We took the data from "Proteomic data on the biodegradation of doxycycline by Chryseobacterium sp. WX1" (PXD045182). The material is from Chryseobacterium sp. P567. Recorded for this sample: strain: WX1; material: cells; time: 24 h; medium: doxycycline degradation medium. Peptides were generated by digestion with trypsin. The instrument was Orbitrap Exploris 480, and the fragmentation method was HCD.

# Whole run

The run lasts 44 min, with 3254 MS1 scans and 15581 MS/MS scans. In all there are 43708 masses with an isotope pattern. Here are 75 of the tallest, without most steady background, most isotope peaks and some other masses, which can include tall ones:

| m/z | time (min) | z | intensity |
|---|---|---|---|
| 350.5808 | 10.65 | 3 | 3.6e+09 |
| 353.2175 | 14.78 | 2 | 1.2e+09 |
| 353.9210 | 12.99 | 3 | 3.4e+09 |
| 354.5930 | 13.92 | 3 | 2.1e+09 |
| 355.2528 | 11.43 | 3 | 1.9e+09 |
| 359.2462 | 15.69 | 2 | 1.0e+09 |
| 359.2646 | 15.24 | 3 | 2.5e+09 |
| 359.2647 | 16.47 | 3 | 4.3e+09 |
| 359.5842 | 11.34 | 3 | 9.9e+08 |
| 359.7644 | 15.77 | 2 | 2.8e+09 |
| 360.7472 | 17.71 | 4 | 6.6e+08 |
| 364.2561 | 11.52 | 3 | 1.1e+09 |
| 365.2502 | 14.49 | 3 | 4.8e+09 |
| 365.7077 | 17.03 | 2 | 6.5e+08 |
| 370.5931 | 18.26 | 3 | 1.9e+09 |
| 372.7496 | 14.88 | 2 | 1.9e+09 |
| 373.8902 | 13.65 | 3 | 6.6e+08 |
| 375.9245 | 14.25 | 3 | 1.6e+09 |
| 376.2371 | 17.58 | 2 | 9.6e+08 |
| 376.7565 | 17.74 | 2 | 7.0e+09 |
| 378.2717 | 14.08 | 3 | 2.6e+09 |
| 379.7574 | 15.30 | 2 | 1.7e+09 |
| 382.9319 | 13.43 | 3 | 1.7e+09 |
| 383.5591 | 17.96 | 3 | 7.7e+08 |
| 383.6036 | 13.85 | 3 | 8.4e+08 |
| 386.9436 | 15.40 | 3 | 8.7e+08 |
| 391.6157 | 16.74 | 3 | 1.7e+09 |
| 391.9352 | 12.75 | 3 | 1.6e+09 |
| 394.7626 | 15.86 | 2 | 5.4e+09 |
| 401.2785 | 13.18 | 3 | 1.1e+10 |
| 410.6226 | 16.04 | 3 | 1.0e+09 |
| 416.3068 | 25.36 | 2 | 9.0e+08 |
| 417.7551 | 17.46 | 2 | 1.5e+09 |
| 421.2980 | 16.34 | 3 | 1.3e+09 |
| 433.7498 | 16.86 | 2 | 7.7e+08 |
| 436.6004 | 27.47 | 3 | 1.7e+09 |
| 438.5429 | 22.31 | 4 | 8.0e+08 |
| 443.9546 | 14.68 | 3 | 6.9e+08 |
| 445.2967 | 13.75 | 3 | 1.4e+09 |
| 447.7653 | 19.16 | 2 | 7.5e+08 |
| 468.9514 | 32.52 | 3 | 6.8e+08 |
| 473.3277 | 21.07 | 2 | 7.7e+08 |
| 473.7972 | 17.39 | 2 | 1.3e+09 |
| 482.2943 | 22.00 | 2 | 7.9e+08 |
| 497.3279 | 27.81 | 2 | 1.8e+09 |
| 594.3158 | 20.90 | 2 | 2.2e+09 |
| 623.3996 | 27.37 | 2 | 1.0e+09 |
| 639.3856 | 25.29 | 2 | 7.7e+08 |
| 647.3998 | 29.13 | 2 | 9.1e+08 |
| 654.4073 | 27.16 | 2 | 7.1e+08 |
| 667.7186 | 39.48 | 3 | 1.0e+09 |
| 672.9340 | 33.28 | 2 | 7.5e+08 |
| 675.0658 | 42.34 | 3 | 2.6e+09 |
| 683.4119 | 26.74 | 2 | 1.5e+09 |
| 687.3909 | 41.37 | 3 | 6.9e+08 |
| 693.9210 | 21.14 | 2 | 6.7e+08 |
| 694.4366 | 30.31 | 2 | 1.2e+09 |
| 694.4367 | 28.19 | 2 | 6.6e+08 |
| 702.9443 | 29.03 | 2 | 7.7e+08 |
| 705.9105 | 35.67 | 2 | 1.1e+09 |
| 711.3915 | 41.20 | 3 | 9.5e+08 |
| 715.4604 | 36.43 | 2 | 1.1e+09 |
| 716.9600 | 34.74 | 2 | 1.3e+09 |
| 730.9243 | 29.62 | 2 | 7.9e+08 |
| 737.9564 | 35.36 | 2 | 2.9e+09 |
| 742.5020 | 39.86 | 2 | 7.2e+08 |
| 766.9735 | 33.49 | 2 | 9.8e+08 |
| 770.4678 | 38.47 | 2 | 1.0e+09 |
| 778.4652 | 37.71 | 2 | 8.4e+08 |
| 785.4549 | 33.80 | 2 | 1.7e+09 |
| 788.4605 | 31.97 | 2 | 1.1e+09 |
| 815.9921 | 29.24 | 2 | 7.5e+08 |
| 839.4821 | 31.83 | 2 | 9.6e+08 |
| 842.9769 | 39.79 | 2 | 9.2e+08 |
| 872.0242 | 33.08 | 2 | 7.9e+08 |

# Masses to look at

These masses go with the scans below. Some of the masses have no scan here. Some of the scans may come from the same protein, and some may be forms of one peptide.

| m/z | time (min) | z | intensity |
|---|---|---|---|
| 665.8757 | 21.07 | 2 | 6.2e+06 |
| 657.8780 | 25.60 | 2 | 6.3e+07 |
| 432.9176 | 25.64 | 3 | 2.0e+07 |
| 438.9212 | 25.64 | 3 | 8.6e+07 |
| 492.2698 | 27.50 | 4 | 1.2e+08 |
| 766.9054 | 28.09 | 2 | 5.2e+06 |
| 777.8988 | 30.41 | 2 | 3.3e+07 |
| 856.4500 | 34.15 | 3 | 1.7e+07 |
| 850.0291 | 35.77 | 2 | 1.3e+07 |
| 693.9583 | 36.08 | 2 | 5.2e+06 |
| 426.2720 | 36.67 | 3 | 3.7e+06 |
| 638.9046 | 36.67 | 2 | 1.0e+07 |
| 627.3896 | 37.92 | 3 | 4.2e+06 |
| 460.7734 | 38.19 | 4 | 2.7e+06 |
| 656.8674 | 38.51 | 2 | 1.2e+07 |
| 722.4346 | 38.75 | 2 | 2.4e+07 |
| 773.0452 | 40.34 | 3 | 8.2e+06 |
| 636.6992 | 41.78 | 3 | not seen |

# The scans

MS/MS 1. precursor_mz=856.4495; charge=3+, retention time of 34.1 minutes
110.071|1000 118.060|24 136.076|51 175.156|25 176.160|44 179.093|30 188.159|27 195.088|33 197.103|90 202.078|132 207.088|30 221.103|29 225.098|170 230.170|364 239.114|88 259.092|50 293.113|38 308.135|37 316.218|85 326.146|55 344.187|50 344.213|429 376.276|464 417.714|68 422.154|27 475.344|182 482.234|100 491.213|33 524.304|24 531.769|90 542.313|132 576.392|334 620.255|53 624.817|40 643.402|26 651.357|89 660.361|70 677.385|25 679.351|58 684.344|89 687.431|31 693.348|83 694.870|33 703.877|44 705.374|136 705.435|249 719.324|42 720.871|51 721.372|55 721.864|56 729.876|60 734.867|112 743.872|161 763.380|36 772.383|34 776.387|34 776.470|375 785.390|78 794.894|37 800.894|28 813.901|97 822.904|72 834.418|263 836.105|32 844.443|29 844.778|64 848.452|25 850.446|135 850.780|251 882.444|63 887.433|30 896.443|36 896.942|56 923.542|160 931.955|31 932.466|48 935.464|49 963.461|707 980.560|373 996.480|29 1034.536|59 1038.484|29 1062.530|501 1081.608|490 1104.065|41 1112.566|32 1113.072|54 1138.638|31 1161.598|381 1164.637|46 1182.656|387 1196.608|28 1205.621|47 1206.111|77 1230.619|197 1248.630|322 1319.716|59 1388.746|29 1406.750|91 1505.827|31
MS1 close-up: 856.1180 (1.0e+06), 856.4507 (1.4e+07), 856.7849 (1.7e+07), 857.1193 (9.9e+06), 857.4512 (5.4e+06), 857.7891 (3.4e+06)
Interpretation: (+229.16)-NPTYEEVVSHTTGFAETVK(+229.16) (prob. 99%)
From: Multifunctional fusion protein (msrB, A0A411DLF3, Chryseobacterium indologenes)
Assigned peaks:
* 110.071 = immonium H
* 136.076 = immonium Y
* 197.103 = int SH-CO
* 207.088 = int SH-H2O
* 221.103 = int HT-H2O
* 225.098 = int SH
* 230.170 = tag ion
* 239.114 = int HT
* 259.092 = int EE
* 293.113 = int YE
* 308.135 = int SHT-H2O
* 316.218 = a1
* 326.146 = int SHT
* 344.213 = b1
* 376.276 = y1
* 422.154 = int YEE
* 475.344 = y2
* 491.213 = int PTYE
* 524.304 = b3-H2O
* 542.313 = b3
* 576.392 = y3
* 620.255 = int PTYEE
* 651.357 = y10-H2O++
* 660.361 = y10++
* 677.385 = a4
* 684.344 = b10-H2O++
* 693.348 = b10++
* 694.870 = y11-H2O++
* 703.877 = y11++
* 705.374 = b4
* 705.435 = y4
* 719.324 = int PTYEEV
* 734.867 = b11-H2O++
* 743.872 = b11++
* 776.470 = y5
* 785.390 = b12-H2O++
* 813.901 = b13-H2O++
* 822.904 = b13++
* 834.418 = b5
* 850.446 = parent-H2O+++
* 850.780 = parent-NH3+++
* 887.433 = b14-H2O++
* 896.443 = b14++
* 896.942 = b14++ isotope
* 923.542 = y6
* 931.955 = b15++
* 935.464 = a6
* 963.461 = b6
* 980.560 = y7
* 996.480 = b16++
* 1034.536 = a7
* 1038.484 = b17-NH3++
* 1062.530 = b7
* 1081.608 = y8
* 1104.065 = y18-NH3++
* 1112.566 = y18++
* 1113.072 = y18++ isotope
* 1161.598 = b8
* 1164.637 = y9-H2O
* 1182.656 = y9
* 1230.619 = b9-H2O
* 1248.630 = b9
* 1319.716 = y10
* 1388.746 = y11-H2O
* 1406.750 = y11
* 1505.827 = y12

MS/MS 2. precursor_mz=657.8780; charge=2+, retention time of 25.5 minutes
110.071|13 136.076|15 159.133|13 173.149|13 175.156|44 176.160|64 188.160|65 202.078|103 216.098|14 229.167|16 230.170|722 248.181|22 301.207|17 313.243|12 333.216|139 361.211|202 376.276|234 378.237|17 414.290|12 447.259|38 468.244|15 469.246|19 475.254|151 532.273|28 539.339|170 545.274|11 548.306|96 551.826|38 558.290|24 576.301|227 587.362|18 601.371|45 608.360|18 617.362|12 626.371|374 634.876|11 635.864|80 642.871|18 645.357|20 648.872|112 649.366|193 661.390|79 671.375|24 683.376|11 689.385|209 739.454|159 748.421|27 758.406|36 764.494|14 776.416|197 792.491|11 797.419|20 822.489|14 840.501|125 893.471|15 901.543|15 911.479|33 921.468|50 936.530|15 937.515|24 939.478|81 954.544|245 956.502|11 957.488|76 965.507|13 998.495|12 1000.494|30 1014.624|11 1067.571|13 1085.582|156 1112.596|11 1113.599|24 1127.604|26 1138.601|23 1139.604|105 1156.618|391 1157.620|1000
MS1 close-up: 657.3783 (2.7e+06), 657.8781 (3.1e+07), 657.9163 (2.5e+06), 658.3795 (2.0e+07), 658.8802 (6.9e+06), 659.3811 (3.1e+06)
Interpretation: (+229.16)-MNTLSYK(+229.16) (prob. 99%)
From: Large ribosomal subunit protein uL13 (rplM, A0AAD0YWB1, Chryseobacterium indologenes)
Assigned peaks:
* 136.076 = immonium Y
* 216.098 = int NT
* 230.170 = tag ion
* 333.216 = a1
* 361.211 = b1
* 376.276 = y1
* 447.259 = a2
* 475.254 = b2
* 539.339 = y2
* 548.306 = a3
* 558.290 = b3-H2O
* 576.301 = b3
* 608.360 = y3-H2O
* 626.371 = y3
* 648.872 = parent-H2O++
* 649.366 = parent-NH3++
* 661.390 = a4
* 671.375 = b4-H2O
* 689.385 = b4
* 739.454 = y4
* 748.421 = a5
* 758.406 = b5-H2O
* 776.416 = b5
* 822.489 = y5-H2O
* 840.501 = y5
* 911.479 = a6
* 921.468 = b6-H2O
* 936.530 = y6-H2O
* 937.515 = y6-NH3
* 939.478 = b6
* 954.544 = y6

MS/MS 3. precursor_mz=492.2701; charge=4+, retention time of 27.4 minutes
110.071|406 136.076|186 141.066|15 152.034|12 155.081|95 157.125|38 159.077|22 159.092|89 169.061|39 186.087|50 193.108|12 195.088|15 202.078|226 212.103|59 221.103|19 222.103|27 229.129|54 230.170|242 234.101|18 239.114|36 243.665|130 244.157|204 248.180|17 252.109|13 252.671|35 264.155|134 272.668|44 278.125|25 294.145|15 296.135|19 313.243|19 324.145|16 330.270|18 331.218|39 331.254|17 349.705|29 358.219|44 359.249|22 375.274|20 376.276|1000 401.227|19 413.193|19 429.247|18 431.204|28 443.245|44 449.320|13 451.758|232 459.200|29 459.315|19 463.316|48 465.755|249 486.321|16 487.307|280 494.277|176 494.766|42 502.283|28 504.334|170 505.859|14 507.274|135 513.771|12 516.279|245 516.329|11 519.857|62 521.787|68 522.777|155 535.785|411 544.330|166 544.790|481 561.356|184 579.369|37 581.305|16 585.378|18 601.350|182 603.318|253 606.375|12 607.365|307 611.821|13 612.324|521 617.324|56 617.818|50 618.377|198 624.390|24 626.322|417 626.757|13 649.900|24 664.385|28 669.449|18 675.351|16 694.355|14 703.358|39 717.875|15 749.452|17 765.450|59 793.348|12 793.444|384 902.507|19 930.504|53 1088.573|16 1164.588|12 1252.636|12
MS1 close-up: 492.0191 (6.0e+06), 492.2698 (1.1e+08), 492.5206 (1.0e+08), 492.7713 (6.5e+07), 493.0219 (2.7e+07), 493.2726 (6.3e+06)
Interpretation: (+229.16)-TYIWHTGYPGGQK(+229.16) (prob. 99%)
From: Large ribosomal subunit protein uL13 (rplM, A0AAD0YWB1, Chryseobacterium indologenes)
Assigned peaks:
* 110.071 = immonium H
* 136.076 = immonium Y
* 141.066 = int TG-H2O
* 155.081 = int PG
* 159.077 = int TG
* 159.092 = immonium W
* 186.087 = int GQ
* 212.103 = int PGG
* 221.103 = int HT-H2O
* 230.170 = tag ion
* 239.114 = int HT
* 244.157 = y2-NH3++
* 252.671 = y2++
* 272.668 = y3-NH3++
* 278.125 = int HTG-H2O
* 296.135 = int HTG
* 324.145 = int WH
* 331.218 = b1
* 349.705 = y5-NH3++
* 358.219 = y5++
* 359.249 = y1-NH3
* 376.276 = y1
* 459.200 = int HTGY
* 465.755 = b5++
* 486.321 = y2-H2O
* 487.307 = y2-NH3
* 494.277 = b2
* 504.334 = y2
* 507.274 = b6-H2O++
* 516.279 = b6++
* 535.785 = b7-H2O++
* 544.330 = y3-NH3
* 544.790 = b7++
* 561.356 = y3
* 579.369 = a3
* 601.350 = y4-NH3
* 607.365 = b3
* 618.377 = y4
* 626.322 = b8++
* 694.355 = b10-H2O++
* 703.358 = b10++
* 765.450 = a4
* 793.444 = b4
* 902.507 = a5
* 930.504 = b5
* 1088.573 = b7

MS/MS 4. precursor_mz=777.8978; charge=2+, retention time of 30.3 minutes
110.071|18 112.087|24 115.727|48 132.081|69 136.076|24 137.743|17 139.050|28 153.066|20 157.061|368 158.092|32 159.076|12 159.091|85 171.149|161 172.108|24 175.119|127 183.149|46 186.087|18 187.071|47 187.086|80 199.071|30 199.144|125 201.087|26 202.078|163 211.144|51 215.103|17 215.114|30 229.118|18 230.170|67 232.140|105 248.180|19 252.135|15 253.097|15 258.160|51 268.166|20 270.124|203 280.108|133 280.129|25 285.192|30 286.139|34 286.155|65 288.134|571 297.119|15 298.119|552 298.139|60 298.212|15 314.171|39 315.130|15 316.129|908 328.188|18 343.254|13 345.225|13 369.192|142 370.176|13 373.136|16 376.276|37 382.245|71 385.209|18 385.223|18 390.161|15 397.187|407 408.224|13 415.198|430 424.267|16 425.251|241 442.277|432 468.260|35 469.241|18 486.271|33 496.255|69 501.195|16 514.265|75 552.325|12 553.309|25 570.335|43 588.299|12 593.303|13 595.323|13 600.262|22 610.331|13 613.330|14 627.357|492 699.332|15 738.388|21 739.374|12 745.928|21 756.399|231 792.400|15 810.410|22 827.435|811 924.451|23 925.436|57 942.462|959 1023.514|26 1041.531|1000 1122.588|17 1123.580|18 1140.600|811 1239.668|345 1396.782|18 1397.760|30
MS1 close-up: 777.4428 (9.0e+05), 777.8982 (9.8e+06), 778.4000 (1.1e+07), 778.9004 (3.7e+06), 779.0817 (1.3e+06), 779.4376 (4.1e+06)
Interpretation: EWVVVDAEGQPLGR (prob. 99%)
From: Large ribosomal subunit protein uL13 (rplM, A0AAD0YWB1, Chryseobacterium indologenes)
Assigned peaks:
* 112.087 = immonium R-NH3
* 158.092 = y1-NH3
* 159.076 = int DA-CO
* 159.091 = immonium W
* 171.149 = int VV-CO
* 175.119 = y1
* 183.149 = int PL-CO
* 186.087 = int GQ
* 187.071 = int DA
* 199.144 = int VV
* 201.087 = int AE
* 211.144 = int PL
* 215.103 = int VD
* 215.114 = y2-NH3
* 232.140 = y2
* 258.160 = int WV-CO
* 268.166 = int PLG
* 286.139 = int VDA
* 286.155 = int WV
* 288.134 = a2
* 297.119 = int EGQ-H2O
* 298.119 = b2-H2O
* 298.212 = int VVV
* 314.171 = int VVD
* 315.130 = int EGQ
* 316.129 = b2
* 345.225 = y3
* 373.136 = int DAEG
* 385.209 = int VVDA
* 385.223 = int WVV
* 397.187 = b3-H2O
* 415.198 = b3
* 424.267 = y4-H2O
* 425.251 = y4-NH3
* 442.277 = y4
* 486.271 = a4
* 496.255 = b4-H2O
* 514.265 = b4
* 553.309 = y5-NH3
* 570.335 = y5
* 595.323 = b5-H2O
* 610.331 = y6-NH3
* 613.330 = b5
* 627.357 = y6
* 738.388 = y7-H2O
* 739.374 = y7-NH3
* 756.399 = y7
* 810.410 = y8-NH3
* 827.435 = y8
* 924.451 = y9-H2O
* 925.436 = y9-NH3
* 942.462 = y9
* 1023.514 = y10-H2O
* 1041.531 = y10
* 1122.588 = y11-H2O
* 1123.580 = y11-NH3
* 1140.600 = y11
* 1239.668 = y12

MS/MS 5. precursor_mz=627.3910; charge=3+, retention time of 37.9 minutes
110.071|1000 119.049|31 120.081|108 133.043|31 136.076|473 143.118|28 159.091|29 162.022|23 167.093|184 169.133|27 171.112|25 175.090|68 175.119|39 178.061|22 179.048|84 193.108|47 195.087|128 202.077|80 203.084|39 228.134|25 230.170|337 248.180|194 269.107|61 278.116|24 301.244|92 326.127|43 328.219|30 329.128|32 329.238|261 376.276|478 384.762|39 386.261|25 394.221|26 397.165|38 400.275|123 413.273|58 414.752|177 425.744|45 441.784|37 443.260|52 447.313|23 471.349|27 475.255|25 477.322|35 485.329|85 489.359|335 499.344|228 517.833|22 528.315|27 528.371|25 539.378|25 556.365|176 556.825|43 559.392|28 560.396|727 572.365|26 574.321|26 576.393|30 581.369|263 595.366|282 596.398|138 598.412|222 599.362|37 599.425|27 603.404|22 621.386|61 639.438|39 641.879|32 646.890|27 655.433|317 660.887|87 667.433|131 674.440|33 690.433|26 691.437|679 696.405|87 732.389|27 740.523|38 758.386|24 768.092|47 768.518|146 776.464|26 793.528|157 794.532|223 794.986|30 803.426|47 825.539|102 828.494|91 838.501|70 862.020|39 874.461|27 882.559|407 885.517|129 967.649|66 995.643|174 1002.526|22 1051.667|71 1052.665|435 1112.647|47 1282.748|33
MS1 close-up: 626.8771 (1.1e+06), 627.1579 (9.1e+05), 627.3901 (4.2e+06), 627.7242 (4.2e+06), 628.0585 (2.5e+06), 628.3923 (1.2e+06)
Interpretation: (+229.16)-VAVVGLGGLGHMAIK(+229.16) (prob. 99%)
From: Hydroxyacid dehydrogenase (AOB46_06295, A0A0N0IX01, Chryseobacterium indologenes)
Assigned peaks:
* 110.071 = immonium H
* 143.118 = int AV-CO
* 167.093 = int GH-CO
* 171.112 = int AV
* 175.090 = int MA-CO
* 195.087 = int GH
* 203.084 = int MA
* 228.134 = int GLG
* 230.170 = tag ion
* 269.107 = int HM
* 301.244 = a1
* 326.127 = int GHM
* 329.238 = b1
* 376.276 = y1
* 397.165 = int GHMA
* 400.275 = b2
* 414.752 = y5++
* 443.260 = y6++
* 471.349 = a3
* 489.359 = y2
* 499.344 = b3
* 528.315 = y8++
* 556.825 = y9++
* 560.396 = y3
* 595.366 = b11++
* 598.412 = b4
* 621.386 = parent-H2O+++
* 641.879 = y11++
* 655.433 = b5
* 660.887 = b12++
* 691.437 = y4
* 696.405 = b13++
* 740.523 = a6
* 768.518 = b6
* 776.464 = y14++
* 825.539 = b7
* 828.494 = y5
* 882.559 = b8
* 885.517 = y6
* 967.649 = a9
* 995.643 = b9
* 1052.665 = b10
* 1112.647 = y9
* 1282.748 = y11

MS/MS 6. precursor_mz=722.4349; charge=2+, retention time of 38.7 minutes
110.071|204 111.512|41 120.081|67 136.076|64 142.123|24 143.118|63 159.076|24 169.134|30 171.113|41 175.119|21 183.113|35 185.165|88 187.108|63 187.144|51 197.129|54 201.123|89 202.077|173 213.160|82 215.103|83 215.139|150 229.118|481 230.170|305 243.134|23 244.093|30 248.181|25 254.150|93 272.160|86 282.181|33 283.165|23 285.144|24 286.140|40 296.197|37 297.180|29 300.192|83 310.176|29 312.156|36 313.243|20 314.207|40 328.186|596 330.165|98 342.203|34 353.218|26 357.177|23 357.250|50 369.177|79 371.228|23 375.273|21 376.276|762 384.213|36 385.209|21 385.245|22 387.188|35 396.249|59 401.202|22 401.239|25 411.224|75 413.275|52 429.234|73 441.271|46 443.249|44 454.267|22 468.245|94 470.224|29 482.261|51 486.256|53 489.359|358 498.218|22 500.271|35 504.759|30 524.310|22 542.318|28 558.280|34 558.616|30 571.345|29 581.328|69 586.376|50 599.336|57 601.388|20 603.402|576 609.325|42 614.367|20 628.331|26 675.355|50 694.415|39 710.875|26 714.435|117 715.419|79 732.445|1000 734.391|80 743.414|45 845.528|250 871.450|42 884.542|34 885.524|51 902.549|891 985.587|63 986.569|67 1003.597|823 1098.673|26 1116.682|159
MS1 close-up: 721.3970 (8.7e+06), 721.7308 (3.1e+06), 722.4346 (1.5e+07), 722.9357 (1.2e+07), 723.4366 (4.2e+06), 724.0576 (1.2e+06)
Interpretation: LDVLTGIENLK(+229.16) (prob. 99%)
From: Adenylosuccinate synthetase (purA, A0A411DQU9, Chryseobacterium indologenes)
Assigned peaks:
* 143.118 = int GI-CO
* 159.076 = int TG
* 171.113 = int GI
* 185.165 = int VL-CO
* 187.108 = int DV-CO
* 187.144 = int LT-CO
* 197.129 = int LT-H2O
* 201.123 = a2
* 213.160 = int VL
* 215.103 = int DV
* 215.139 = int LT
* 229.118 = b2
* 230.170 = tag ion
* 243.134 = int IE
* 244.093 = int EN
* 254.150 = int LTG-H2O
* 272.160 = int LTG
* 296.197 = int VLT-H2O
* 300.192 = a3
* 310.176 = b3-H2O
* 314.207 = int VLT
* 328.186 = b3
* 357.177 = int IEN
* 371.228 = int VLTG
* 376.276 = y1
* 385.245 = int LTGI
* 401.202 = int TGIE
* 413.275 = a4
* 429.234 = int DVLT
* 441.271 = b4
* 489.359 = y2
* 524.310 = b5-H2O
* 542.318 = b5
* 571.345 = a6
* 581.328 = b6-H2O
* 586.376 = y3-NH3
* 599.336 = b6
* 603.402 = y3
* 694.415 = b7-H2O
* 714.435 = y4-H2O
* 715.419 = y4-NH3
* 732.445 = y4
* 845.528 = y5
* 884.542 = y6-H2O
* 885.524 = y6-NH3
* 902.549 = y6
* 985.587 = y7-H2O
* 986.569 = y7-NH3
* 1003.597 = y7
* 1098.673 = y8-H2O
* 1116.682 = y8

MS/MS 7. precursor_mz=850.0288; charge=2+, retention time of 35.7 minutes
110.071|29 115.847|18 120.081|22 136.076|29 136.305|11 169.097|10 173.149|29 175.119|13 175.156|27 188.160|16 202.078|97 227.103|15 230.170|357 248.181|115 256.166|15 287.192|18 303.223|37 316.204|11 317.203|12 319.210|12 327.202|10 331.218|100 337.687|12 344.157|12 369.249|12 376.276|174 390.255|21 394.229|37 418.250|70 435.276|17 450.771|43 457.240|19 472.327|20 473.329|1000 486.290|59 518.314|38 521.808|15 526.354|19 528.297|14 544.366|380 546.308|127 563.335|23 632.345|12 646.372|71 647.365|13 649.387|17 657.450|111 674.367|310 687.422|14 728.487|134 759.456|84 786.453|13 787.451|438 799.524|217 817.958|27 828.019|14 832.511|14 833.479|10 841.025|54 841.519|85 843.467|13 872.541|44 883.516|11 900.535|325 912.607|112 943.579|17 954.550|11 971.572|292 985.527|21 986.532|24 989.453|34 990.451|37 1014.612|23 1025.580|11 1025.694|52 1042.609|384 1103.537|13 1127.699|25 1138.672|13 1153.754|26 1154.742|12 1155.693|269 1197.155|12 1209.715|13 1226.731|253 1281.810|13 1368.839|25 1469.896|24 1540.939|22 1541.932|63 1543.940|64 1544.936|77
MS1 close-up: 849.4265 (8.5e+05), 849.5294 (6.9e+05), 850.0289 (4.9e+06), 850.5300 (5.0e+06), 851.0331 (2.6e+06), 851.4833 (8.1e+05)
Interpretation: (+229.16)-TSQQLIAAIAPK(+229.16) (prob. 99%)
From: DUF4197 family protein (EU348_03045, A0A411DIJ7, Chryseobacterium indologenes)
Assigned peaks:
* 169.097 = int AP
* 230.170 = tag ion
* 256.166 = int IAA
* 303.223 = a1
* 327.202 = int AAIA
* 331.218 = b1
* 344.157 = int SQQ
* 369.249 = int LIAA
* 376.276 = y1
* 390.255 = a2
* 418.250 = b2
* 457.240 = int SQQL
* 473.329 = y2
* 518.314 = a3
* 526.354 = y3-H2O
* 528.297 = b3-H2O
* 544.366 = y3
* 546.308 = b3
* 646.372 = a4
* 657.450 = y4
* 674.367 = b4
* 728.487 = y5
* 759.456 = a5
* 787.451 = b5
* 799.524 = y6
* 841.025 = parent-H2O++
* 841.519 = parent-NH3++
* 872.541 = a6
* 883.516 = b6-NH3
* 900.535 = b6
* 912.607 = y7
* 943.579 = a7
* 954.550 = b7-NH3
* 971.572 = b7
* 1014.612 = a8
* 1025.580 = b8-NH3
* 1025.694 = y8
* 1042.609 = b8
* 1127.699 = a9
* 1138.672 = b9-NH3
* 1153.754 = y9
* 1155.693 = b9
* 1209.715 = b10-NH3
* 1226.731 = b10
* 1281.810 = y10
* 1368.839 = y11

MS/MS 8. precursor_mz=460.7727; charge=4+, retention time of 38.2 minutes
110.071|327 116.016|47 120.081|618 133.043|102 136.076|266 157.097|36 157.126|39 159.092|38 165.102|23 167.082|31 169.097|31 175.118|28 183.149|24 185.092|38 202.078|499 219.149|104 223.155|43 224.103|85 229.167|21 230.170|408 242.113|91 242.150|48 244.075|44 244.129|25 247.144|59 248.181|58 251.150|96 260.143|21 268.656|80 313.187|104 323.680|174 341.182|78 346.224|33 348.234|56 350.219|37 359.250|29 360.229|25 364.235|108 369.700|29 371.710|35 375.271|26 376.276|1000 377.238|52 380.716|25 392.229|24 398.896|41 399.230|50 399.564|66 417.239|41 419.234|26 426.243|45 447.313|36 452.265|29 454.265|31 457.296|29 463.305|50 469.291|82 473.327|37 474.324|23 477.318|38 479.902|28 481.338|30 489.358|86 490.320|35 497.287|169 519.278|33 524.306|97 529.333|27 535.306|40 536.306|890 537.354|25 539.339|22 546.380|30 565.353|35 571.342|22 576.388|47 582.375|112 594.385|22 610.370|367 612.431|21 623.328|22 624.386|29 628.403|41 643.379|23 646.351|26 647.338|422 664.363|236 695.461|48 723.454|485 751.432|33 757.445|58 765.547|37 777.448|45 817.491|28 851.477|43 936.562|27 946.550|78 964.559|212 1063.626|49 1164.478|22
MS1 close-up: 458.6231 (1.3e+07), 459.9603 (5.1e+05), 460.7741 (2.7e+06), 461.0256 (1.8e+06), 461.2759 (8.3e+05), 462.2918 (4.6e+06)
Interpretation: FVLHLLPSGVLQC(+57.02)K(+229.16) (prob. 99%)
From: Adenylosuccinate synthetase (purA, A0A411DQU9, Chryseobacterium indologenes)
Assigned peaks:
* 110.071 = immonium H
* 120.081 = immonium F
* 133.043 = immonium C(cam)
* 157.097 = int GV
* 167.082 = int PS-H2O
* 185.092 = int PS
* 219.149 = a2
* 223.155 = int LH-CO
* 224.103 = int PSG-H2O
* 230.170 = tag ion
* 242.113 = int PSG
* 242.150 = int LQ
* 244.129 = int SGV
* 247.144 = b2
* 251.150 = int LH
* 260.143 = y2-NH3++
* 268.656 = y2++
* 341.182 = int PSGV
* 350.219 = int VLH
* 359.250 = y1-NH3
* 360.229 = b3
* 364.235 = int LHL
* 376.276 = y1
* 380.716 = y4-NH3++
* 454.265 = int PSGVL
* 463.305 = int VLHL
* 469.291 = a4
* 477.318 = int LHLL
* 497.287 = b4
* 519.278 = y2-NH3
* 536.306 = y2
* 582.375 = a5
* 610.370 = b5
* 646.351 = y3-H2O
* 647.338 = y3-NH3
* 664.363 = y3
* 695.461 = a6
* 723.454 = b6
* 777.448 = y4
* 936.562 = a9
* 946.550 = b9-H2O
* 964.559 = b9
* 1063.626 = b10

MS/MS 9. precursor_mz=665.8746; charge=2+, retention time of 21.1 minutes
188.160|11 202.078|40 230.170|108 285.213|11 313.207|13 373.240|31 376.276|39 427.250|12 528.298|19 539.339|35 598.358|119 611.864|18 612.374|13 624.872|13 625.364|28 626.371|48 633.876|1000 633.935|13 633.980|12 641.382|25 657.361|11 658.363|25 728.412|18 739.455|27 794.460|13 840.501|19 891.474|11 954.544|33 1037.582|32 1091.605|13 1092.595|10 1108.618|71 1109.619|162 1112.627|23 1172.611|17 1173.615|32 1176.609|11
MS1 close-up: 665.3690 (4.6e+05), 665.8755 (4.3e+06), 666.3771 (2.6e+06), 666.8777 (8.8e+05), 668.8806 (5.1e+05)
Compared with scan 2, this peptide measures about 15.99 Da heavier. Recurring here: that scan's y1, y2, y3, y4, y5 and y6.
Interpretation: (+229.16)-M(+15.99)NTLSYK(+229.16) (prob. 90%)
From: Large ribosomal subunit protein uL13 (rplM, A0AAD0YWB1, Chryseobacterium indologenes)
Assigned peaks:
* 230.170 = tag ion
* 376.276 = y1
* 427.250 = b2-CH4SO
* 528.298 = b3-CH4SO
* 539.339 = y2
* 626.371 = y3
* 633.876 = parent-CH4SO++
* 641.382 = b4-CH4SO
* 657.361 = parent-NH3++
* 728.412 = b5-CH4SO
* 739.455 = y4
* 840.501 = y5
* 891.474 = b6-CH4SO
* 954.544 = y6

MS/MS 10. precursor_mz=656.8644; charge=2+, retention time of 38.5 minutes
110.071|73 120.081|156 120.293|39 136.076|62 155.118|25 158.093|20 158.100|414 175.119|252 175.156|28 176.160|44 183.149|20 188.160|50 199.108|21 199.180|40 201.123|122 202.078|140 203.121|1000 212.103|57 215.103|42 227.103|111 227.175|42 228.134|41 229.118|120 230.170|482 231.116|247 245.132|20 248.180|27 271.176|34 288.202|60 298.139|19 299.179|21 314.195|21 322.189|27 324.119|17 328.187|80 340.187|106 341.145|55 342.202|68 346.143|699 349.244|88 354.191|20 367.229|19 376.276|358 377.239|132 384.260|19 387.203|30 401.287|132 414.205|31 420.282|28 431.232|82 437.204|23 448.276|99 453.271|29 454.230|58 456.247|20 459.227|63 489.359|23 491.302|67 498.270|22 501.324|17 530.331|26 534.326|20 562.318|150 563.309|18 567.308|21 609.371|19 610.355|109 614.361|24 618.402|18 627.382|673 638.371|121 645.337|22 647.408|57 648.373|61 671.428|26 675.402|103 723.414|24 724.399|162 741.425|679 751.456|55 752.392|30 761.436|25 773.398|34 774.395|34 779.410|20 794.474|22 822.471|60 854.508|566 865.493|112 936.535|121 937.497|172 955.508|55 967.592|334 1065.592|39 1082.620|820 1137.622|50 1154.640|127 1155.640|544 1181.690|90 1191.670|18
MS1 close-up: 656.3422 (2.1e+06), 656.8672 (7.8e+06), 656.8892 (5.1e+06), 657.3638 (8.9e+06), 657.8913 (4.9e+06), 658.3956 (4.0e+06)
Interpretation: MVDLLNPEILR (prob. 90%)
From: Adenylosuccinate synthetase (purA, A0A411DQU9, Chryseobacterium indologenes)
Assigned peaks:
* 158.093 = y1-NH3
* 175.119 = y1
* 199.108 = int PE-CO
* 199.180 = int LL-CO
* 201.123 = int DL-CO
* 203.121 = a2
* 212.103 = int NP
* 215.103 = int VD
* 227.103 = int PE
* 227.175 = int LL
* 228.134 = int LN
* 229.118 = int DL
* 231.116 = b2
* 271.176 = y2-NH3
* 288.202 = y2
* 314.195 = y5++
* 328.187 = int VDL
* 340.187 = int PEI
* 341.145 = int NPE
* 342.202 = int DLL
* 346.143 = b3
* 384.260 = y3-NH3
* 401.287 = y3
* 431.232 = a4
* 453.271 = int PEIL
* 454.230 = int LNPE
* 456.247 = int DLLN
* 459.227 = b4
* 530.331 = y4
* 609.371 = y5-H2O
* 610.355 = y5-NH3
* 627.382 = y5
* 723.414 = y6-H2O
* 724.399 = y6-NH3
* 741.425 = y6
* 854.508 = y7
* 967.592 = y8
* 1065.592 = y9-NH3
* 1082.620 = y9
* 1181.690 = y10

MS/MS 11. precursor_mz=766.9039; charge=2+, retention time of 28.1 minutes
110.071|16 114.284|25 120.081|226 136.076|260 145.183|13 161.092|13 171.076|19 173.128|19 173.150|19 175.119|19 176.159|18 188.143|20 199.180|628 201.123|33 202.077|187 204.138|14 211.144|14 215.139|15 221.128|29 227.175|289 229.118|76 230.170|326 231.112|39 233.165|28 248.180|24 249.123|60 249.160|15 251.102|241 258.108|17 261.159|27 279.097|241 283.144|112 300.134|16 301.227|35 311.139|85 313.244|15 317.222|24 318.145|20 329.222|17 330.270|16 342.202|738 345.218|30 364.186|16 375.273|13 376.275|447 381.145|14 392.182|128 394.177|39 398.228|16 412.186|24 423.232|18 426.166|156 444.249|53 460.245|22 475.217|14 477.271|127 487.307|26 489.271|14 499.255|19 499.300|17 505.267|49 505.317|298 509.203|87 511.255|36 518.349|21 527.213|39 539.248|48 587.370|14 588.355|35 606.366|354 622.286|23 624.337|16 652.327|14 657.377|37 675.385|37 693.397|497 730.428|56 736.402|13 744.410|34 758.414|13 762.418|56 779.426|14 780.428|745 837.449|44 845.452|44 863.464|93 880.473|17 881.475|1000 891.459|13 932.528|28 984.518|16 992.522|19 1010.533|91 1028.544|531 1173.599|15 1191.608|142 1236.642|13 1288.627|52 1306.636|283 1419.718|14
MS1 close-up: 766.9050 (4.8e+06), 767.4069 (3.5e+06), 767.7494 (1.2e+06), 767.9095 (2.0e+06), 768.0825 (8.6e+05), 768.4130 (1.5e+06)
Interpretation: IIDYFTSSTEK(+229.16) (prob. 99%)
From: Adenylosuccinate synthetase (purA, A0A411DQU9, Chryseobacterium indologenes)
Assigned peaks:
* 120.081 = immonium F
* 136.076 = immonium Y
* 199.180 = a2
* 201.123 = int ID-CO
* 221.128 = int FT-CO
* 227.175 = b2
* 229.118 = int ID
* 230.170 = tag ion
* 231.112 = int FT-H2O
* 249.123 = int FT
* 251.102 = int DY-CO
* 279.097 = int DY
* 283.144 = int YF-CO
* 311.139 = int YF
* 342.202 = b3
* 376.275 = y1
* 392.182 = int IDY
* 394.177 = int YFT-H2O
* 412.186 = int YFT
* 426.166 = int DYF
* 477.271 = a4
* 487.307 = y2-H2O
* 505.267 = b4
* 505.317 = y2
* 527.213 = int DYFT
* 539.248 = int IDYF
* 588.355 = y3-H2O
* 606.366 = y3
* 624.337 = a5
* 652.327 = b5
* 675.385 = y4-H2O
* 693.397 = y4
* 762.418 = y5-H2O
* 780.428 = y5
* 863.464 = y6-H2O
* 881.475 = y6
* 1010.533 = y7-H2O
* 1028.544 = y7
* 1173.599 = y8-H2O
* 1191.608 = y8
* 1288.627 = y9-H2O
* 1306.636 = y9
* 1419.718 = y10

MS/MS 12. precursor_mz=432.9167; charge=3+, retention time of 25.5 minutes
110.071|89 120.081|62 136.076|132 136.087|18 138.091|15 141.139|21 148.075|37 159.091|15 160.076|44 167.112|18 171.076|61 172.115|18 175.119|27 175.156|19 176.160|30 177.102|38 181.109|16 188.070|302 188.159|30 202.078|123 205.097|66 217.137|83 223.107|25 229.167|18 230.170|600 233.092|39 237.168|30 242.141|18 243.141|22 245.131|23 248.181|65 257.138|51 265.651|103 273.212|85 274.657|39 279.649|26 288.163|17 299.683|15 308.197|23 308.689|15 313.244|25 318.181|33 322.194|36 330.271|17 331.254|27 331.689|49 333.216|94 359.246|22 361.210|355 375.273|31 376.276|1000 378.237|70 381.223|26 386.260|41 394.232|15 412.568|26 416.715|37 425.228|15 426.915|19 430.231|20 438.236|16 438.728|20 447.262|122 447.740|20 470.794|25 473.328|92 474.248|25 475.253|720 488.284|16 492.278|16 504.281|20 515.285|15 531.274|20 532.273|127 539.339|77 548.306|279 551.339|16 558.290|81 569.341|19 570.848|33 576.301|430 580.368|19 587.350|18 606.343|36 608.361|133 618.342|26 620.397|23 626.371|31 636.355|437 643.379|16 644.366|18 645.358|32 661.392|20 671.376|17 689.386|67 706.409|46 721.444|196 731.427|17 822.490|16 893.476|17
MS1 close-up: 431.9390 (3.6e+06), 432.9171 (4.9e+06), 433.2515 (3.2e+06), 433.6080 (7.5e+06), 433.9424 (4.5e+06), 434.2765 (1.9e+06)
Compared with scan 2, the neutral mass is about 18.01 Da lighter. Shared peaks include scan 2's b1, b2, b3, b4, y1 and y2. Shifted by that mass: that scan's y3 to 608.361, y4 to 721.444, y5 to 822.490.
Interpretation: (+229.16)-MNTLS(-18.01)YK(+229.16) (prob. 90%)
From: Large ribosomal subunit protein uL13 (rplM, A0AAD0YWB1, Chryseobacterium indologenes)
Assigned peaks:
* 136.076 = immonium Y
* 205.097 = int S(-18.01)Y-CO
* 230.170 = tag ion
* 233.092 = int S(-18.01)Y
* 333.216 = a1
* 359.246 = y1-NH3
* 361.210 = b1
* 376.276 = y1
* 426.915 = parent-H2O+++
* 447.262 = a2
* 475.253 = b2
* 539.339 = y2
* 548.306 = a3
* 558.290 = b3-H2O
* 576.301 = b3
* 608.361 = y3
* 661.392 = a4
* 671.376 = b4-H2O
* 689.386 = b4
* 721.444 = y4
* 822.490 = y5

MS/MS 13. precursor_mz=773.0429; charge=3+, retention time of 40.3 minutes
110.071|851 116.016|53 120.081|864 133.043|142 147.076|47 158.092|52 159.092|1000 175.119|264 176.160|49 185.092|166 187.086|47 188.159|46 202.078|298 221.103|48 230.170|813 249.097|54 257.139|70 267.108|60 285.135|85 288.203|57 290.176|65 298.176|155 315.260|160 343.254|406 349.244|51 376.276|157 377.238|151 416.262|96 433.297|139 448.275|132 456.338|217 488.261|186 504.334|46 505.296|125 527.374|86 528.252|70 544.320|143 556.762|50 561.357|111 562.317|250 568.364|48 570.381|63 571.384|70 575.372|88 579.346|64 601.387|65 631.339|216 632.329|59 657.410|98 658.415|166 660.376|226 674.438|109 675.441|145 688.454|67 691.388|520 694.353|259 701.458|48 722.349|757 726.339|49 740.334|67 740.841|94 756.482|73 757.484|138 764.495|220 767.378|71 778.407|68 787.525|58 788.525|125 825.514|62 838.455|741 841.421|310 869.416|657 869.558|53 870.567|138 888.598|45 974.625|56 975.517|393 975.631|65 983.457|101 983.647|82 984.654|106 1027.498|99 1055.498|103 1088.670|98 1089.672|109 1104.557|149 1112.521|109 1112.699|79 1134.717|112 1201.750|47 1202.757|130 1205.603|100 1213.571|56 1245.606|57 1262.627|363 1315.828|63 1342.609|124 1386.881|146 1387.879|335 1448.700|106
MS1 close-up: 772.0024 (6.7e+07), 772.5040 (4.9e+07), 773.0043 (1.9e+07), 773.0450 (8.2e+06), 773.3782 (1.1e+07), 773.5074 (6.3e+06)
Interpretation: (+229.16)-FAGGC(+57.02)FWGTEHFFQQIR (prob. 99%)
From: Multifunctional fusion protein (msrB, A0A411DLF3, Chryseobacterium indologenes)
Assigned peaks:
* 110.071 = immonium H
* 120.081 = immonium F
* 133.043 = immonium C(cam)
* 158.092 = y1-NH3
* 159.092 = immonium W
* 175.119 = y1
* 230.170 = tag ion
* 249.097 = int EH-H2O
* 257.139 = int HF-CO
* 267.108 = int EH
* 285.135 = int HF
* 288.203 = y2
* 349.244 = a1
* 377.238 = b1
* 416.262 = y3
* 448.275 = b2
* 488.261 = y7++
* 505.296 = b3
* 544.320 = y4
* 562.317 = b4
* 691.388 = y5
* 694.353 = a5
* 722.349 = b5
* 740.334 = b11++
* 740.841 = b11++ isotope
* 838.455 = y6
* 841.421 = a6
* 869.416 = b6
* 975.517 = y7
* 1027.498 = a7
* 1055.498 = b7
* 1104.557 = y8
* 1112.521 = b8
* 1205.603 = y9
* 1213.571 = b9
* 1245.606 = y10-NH3
* 1262.627 = y10
* 1342.609 = b10
* 1448.700 = y11

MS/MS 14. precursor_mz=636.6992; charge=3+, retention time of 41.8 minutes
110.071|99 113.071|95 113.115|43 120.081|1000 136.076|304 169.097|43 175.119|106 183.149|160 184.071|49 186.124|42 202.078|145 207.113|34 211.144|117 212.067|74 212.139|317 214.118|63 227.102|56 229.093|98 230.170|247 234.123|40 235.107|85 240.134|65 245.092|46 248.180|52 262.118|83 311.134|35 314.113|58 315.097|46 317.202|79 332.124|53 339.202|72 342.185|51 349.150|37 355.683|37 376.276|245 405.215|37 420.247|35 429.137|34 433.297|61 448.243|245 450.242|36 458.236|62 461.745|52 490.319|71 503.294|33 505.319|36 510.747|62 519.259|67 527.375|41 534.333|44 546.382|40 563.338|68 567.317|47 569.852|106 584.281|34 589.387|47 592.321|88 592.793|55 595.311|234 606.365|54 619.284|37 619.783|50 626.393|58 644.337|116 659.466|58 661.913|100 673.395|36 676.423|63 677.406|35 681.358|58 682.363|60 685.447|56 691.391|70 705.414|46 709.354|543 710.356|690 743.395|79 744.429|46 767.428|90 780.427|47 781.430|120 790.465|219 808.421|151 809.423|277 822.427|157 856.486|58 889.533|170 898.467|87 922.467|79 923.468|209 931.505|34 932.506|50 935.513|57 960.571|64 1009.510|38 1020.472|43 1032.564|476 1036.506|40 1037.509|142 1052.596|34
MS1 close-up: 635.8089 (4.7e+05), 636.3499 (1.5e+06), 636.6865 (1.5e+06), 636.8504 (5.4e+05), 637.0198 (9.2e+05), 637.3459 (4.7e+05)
Interpretation: (+229.16)-YLGINVYLVSVGPER (prob. 80%)
From: Adenylosuccinate synthetase (purA, A0A411DQU9, Chryseobacterium indologenes), if the peptide is right
Assigned peaks:
* 136.076 = immonium Y
* 175.119 = y1
* 230.170 = tag ion
* 458.236 = y4
* 563.338 = b3
* 644.337 = y6
* 676.423 = b4
* 790.465 = b5
* 856.486 = y8
* 889.533 = b6
* 1052.596 = b7

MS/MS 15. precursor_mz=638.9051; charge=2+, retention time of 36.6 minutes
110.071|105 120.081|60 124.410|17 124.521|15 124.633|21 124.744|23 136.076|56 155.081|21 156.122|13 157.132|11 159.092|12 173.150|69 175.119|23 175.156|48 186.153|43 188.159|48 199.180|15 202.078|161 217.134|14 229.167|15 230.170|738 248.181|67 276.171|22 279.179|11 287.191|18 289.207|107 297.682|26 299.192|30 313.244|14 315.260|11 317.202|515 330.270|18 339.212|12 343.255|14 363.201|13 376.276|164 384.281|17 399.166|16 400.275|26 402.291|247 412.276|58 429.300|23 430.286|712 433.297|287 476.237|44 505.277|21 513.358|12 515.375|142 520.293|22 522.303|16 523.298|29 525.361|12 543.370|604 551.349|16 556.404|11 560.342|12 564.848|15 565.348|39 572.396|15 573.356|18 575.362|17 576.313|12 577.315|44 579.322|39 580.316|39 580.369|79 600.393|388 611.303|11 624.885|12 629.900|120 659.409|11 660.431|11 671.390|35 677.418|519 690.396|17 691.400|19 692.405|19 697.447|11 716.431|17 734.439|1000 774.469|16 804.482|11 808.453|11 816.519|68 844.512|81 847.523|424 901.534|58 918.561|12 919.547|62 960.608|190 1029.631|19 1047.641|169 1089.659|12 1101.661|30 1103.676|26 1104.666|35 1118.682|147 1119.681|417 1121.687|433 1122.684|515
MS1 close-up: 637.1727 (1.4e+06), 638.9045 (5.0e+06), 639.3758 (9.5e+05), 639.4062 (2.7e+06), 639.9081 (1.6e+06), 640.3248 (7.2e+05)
Interpretation: (+229.16)-SLLGPFGK(+229.16) (prob. 99%)
From: DUF4197 family protein (EU348_03045, A0A411DIJ7, Chryseobacterium indologenes)
Assigned peaks:
* 120.081 = immonium F
* 155.081 = int GP
* 230.170 = tag ion
* 289.207 = a1
* 317.202 = b1
* 339.212 = y4++
* 376.276 = y1
* 402.291 = a2
* 412.276 = b2-H2O
* 430.286 = b2
* 433.297 = y2
* 515.375 = a3
* 525.361 = b3-H2O
* 543.370 = b3
* 572.396 = a4
* 580.369 = y3
* 600.393 = b4
* 629.900 = parent-H2O++
* 659.409 = y4-H2O
* 677.418 = y4
* 697.447 = b5
* 734.439 = y5
* 816.519 = a6
* 844.512 = b6
* 847.523 = y6
* 901.534 = b7
* 960.608 = y7

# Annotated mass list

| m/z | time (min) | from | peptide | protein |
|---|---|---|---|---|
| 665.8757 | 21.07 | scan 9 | (+229.16)-M(+15.99)NTLSYK(+229.16) | rplM |
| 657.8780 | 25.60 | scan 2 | (+229.16)-MNTLSYK(+229.16) | rplM |
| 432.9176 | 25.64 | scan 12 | (+229.16)-MNTLS(-18.01)YK(+229.16) | rplM |
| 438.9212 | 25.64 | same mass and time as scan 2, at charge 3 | (+229.16)-MNTLSYK(+229.16) | rplM |
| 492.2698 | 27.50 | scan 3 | (+229.16)-TYIWHTGYPGGQK(+229.16) | rplM |
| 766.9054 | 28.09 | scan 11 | IIDYFTSSTEK(+229.16) | purA |
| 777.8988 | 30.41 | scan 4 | EWVVVDAEGQPLGR | rplM |
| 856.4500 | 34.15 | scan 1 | (+229.16)-NPTYEEVVSHTTGFAETVK(+229.16) | msrB |
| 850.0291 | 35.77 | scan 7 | (+229.16)-TSQQLIAAIAPK(+229.16) | DUF4197 family protein (A0A411DIJ7) |
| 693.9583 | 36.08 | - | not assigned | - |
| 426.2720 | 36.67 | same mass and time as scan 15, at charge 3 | (+229.16)-SLLGPFGK(+229.16) | DUF4197 family protein (A0A411DIJ7) |
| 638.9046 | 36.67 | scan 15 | (+229.16)-SLLGPFGK(+229.16) | DUF4197 family protein (A0A411DIJ7) |
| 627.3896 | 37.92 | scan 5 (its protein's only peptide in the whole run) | (+229.16)-VAVVGLGGLGHMAIK(+229.16) | Hydroxyacid dehydrogenase (A0A0N0IX01) (rests on one peptide) |
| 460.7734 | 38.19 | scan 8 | FVLHLLPSGVLQC(+57.02)K(+229.16) | purA |
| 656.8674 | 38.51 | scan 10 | MVDLLNPEILR | purA |
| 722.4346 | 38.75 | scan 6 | LDVLTGIENLK(+229.16) | purA |
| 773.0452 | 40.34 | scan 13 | (+229.16)-FAGGC(+57.02)FWGTEHFFQQIR | msrB |
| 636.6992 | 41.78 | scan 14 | (+229.16)-YLGINVYLVSVGPER (uncertain) | purA, if the peptide is right |

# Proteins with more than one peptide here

- Scans 1 and 13: 2 peptides of Multifunctional fusion protein (msrB, A0A411DLF3, Chryseobacterium indologenes). These scans cover residues 52-68 and 84-102 of its 365 residues.
- Scans 2, 3, 4, 9 and 12: 3 peptides of Large ribosomal subunit protein uL13 (rplM, A0AAD0YWB1, Chryseobacterium indologenes). These scans cover residues 1-7, 19-32 and 78-90 of its 151 residues.
- Scans 6, 8, 10 and 11: 4 peptides of Adenylosuccinate synthetase (purA, A0A411DQU9, Chryseobacterium indologenes). These scans cover residues 50-63, 147-157, 331-341 and 353-363 of its 428 residues. Scan 14 may belong here too.
- Scans 7 and 15: 2 peptides of DUF4197 family protein (EU348_03045, A0A411DIJ7, Chryseobacterium indologenes). These scans cover residues 139-150 and 216-223 of its 223 residues.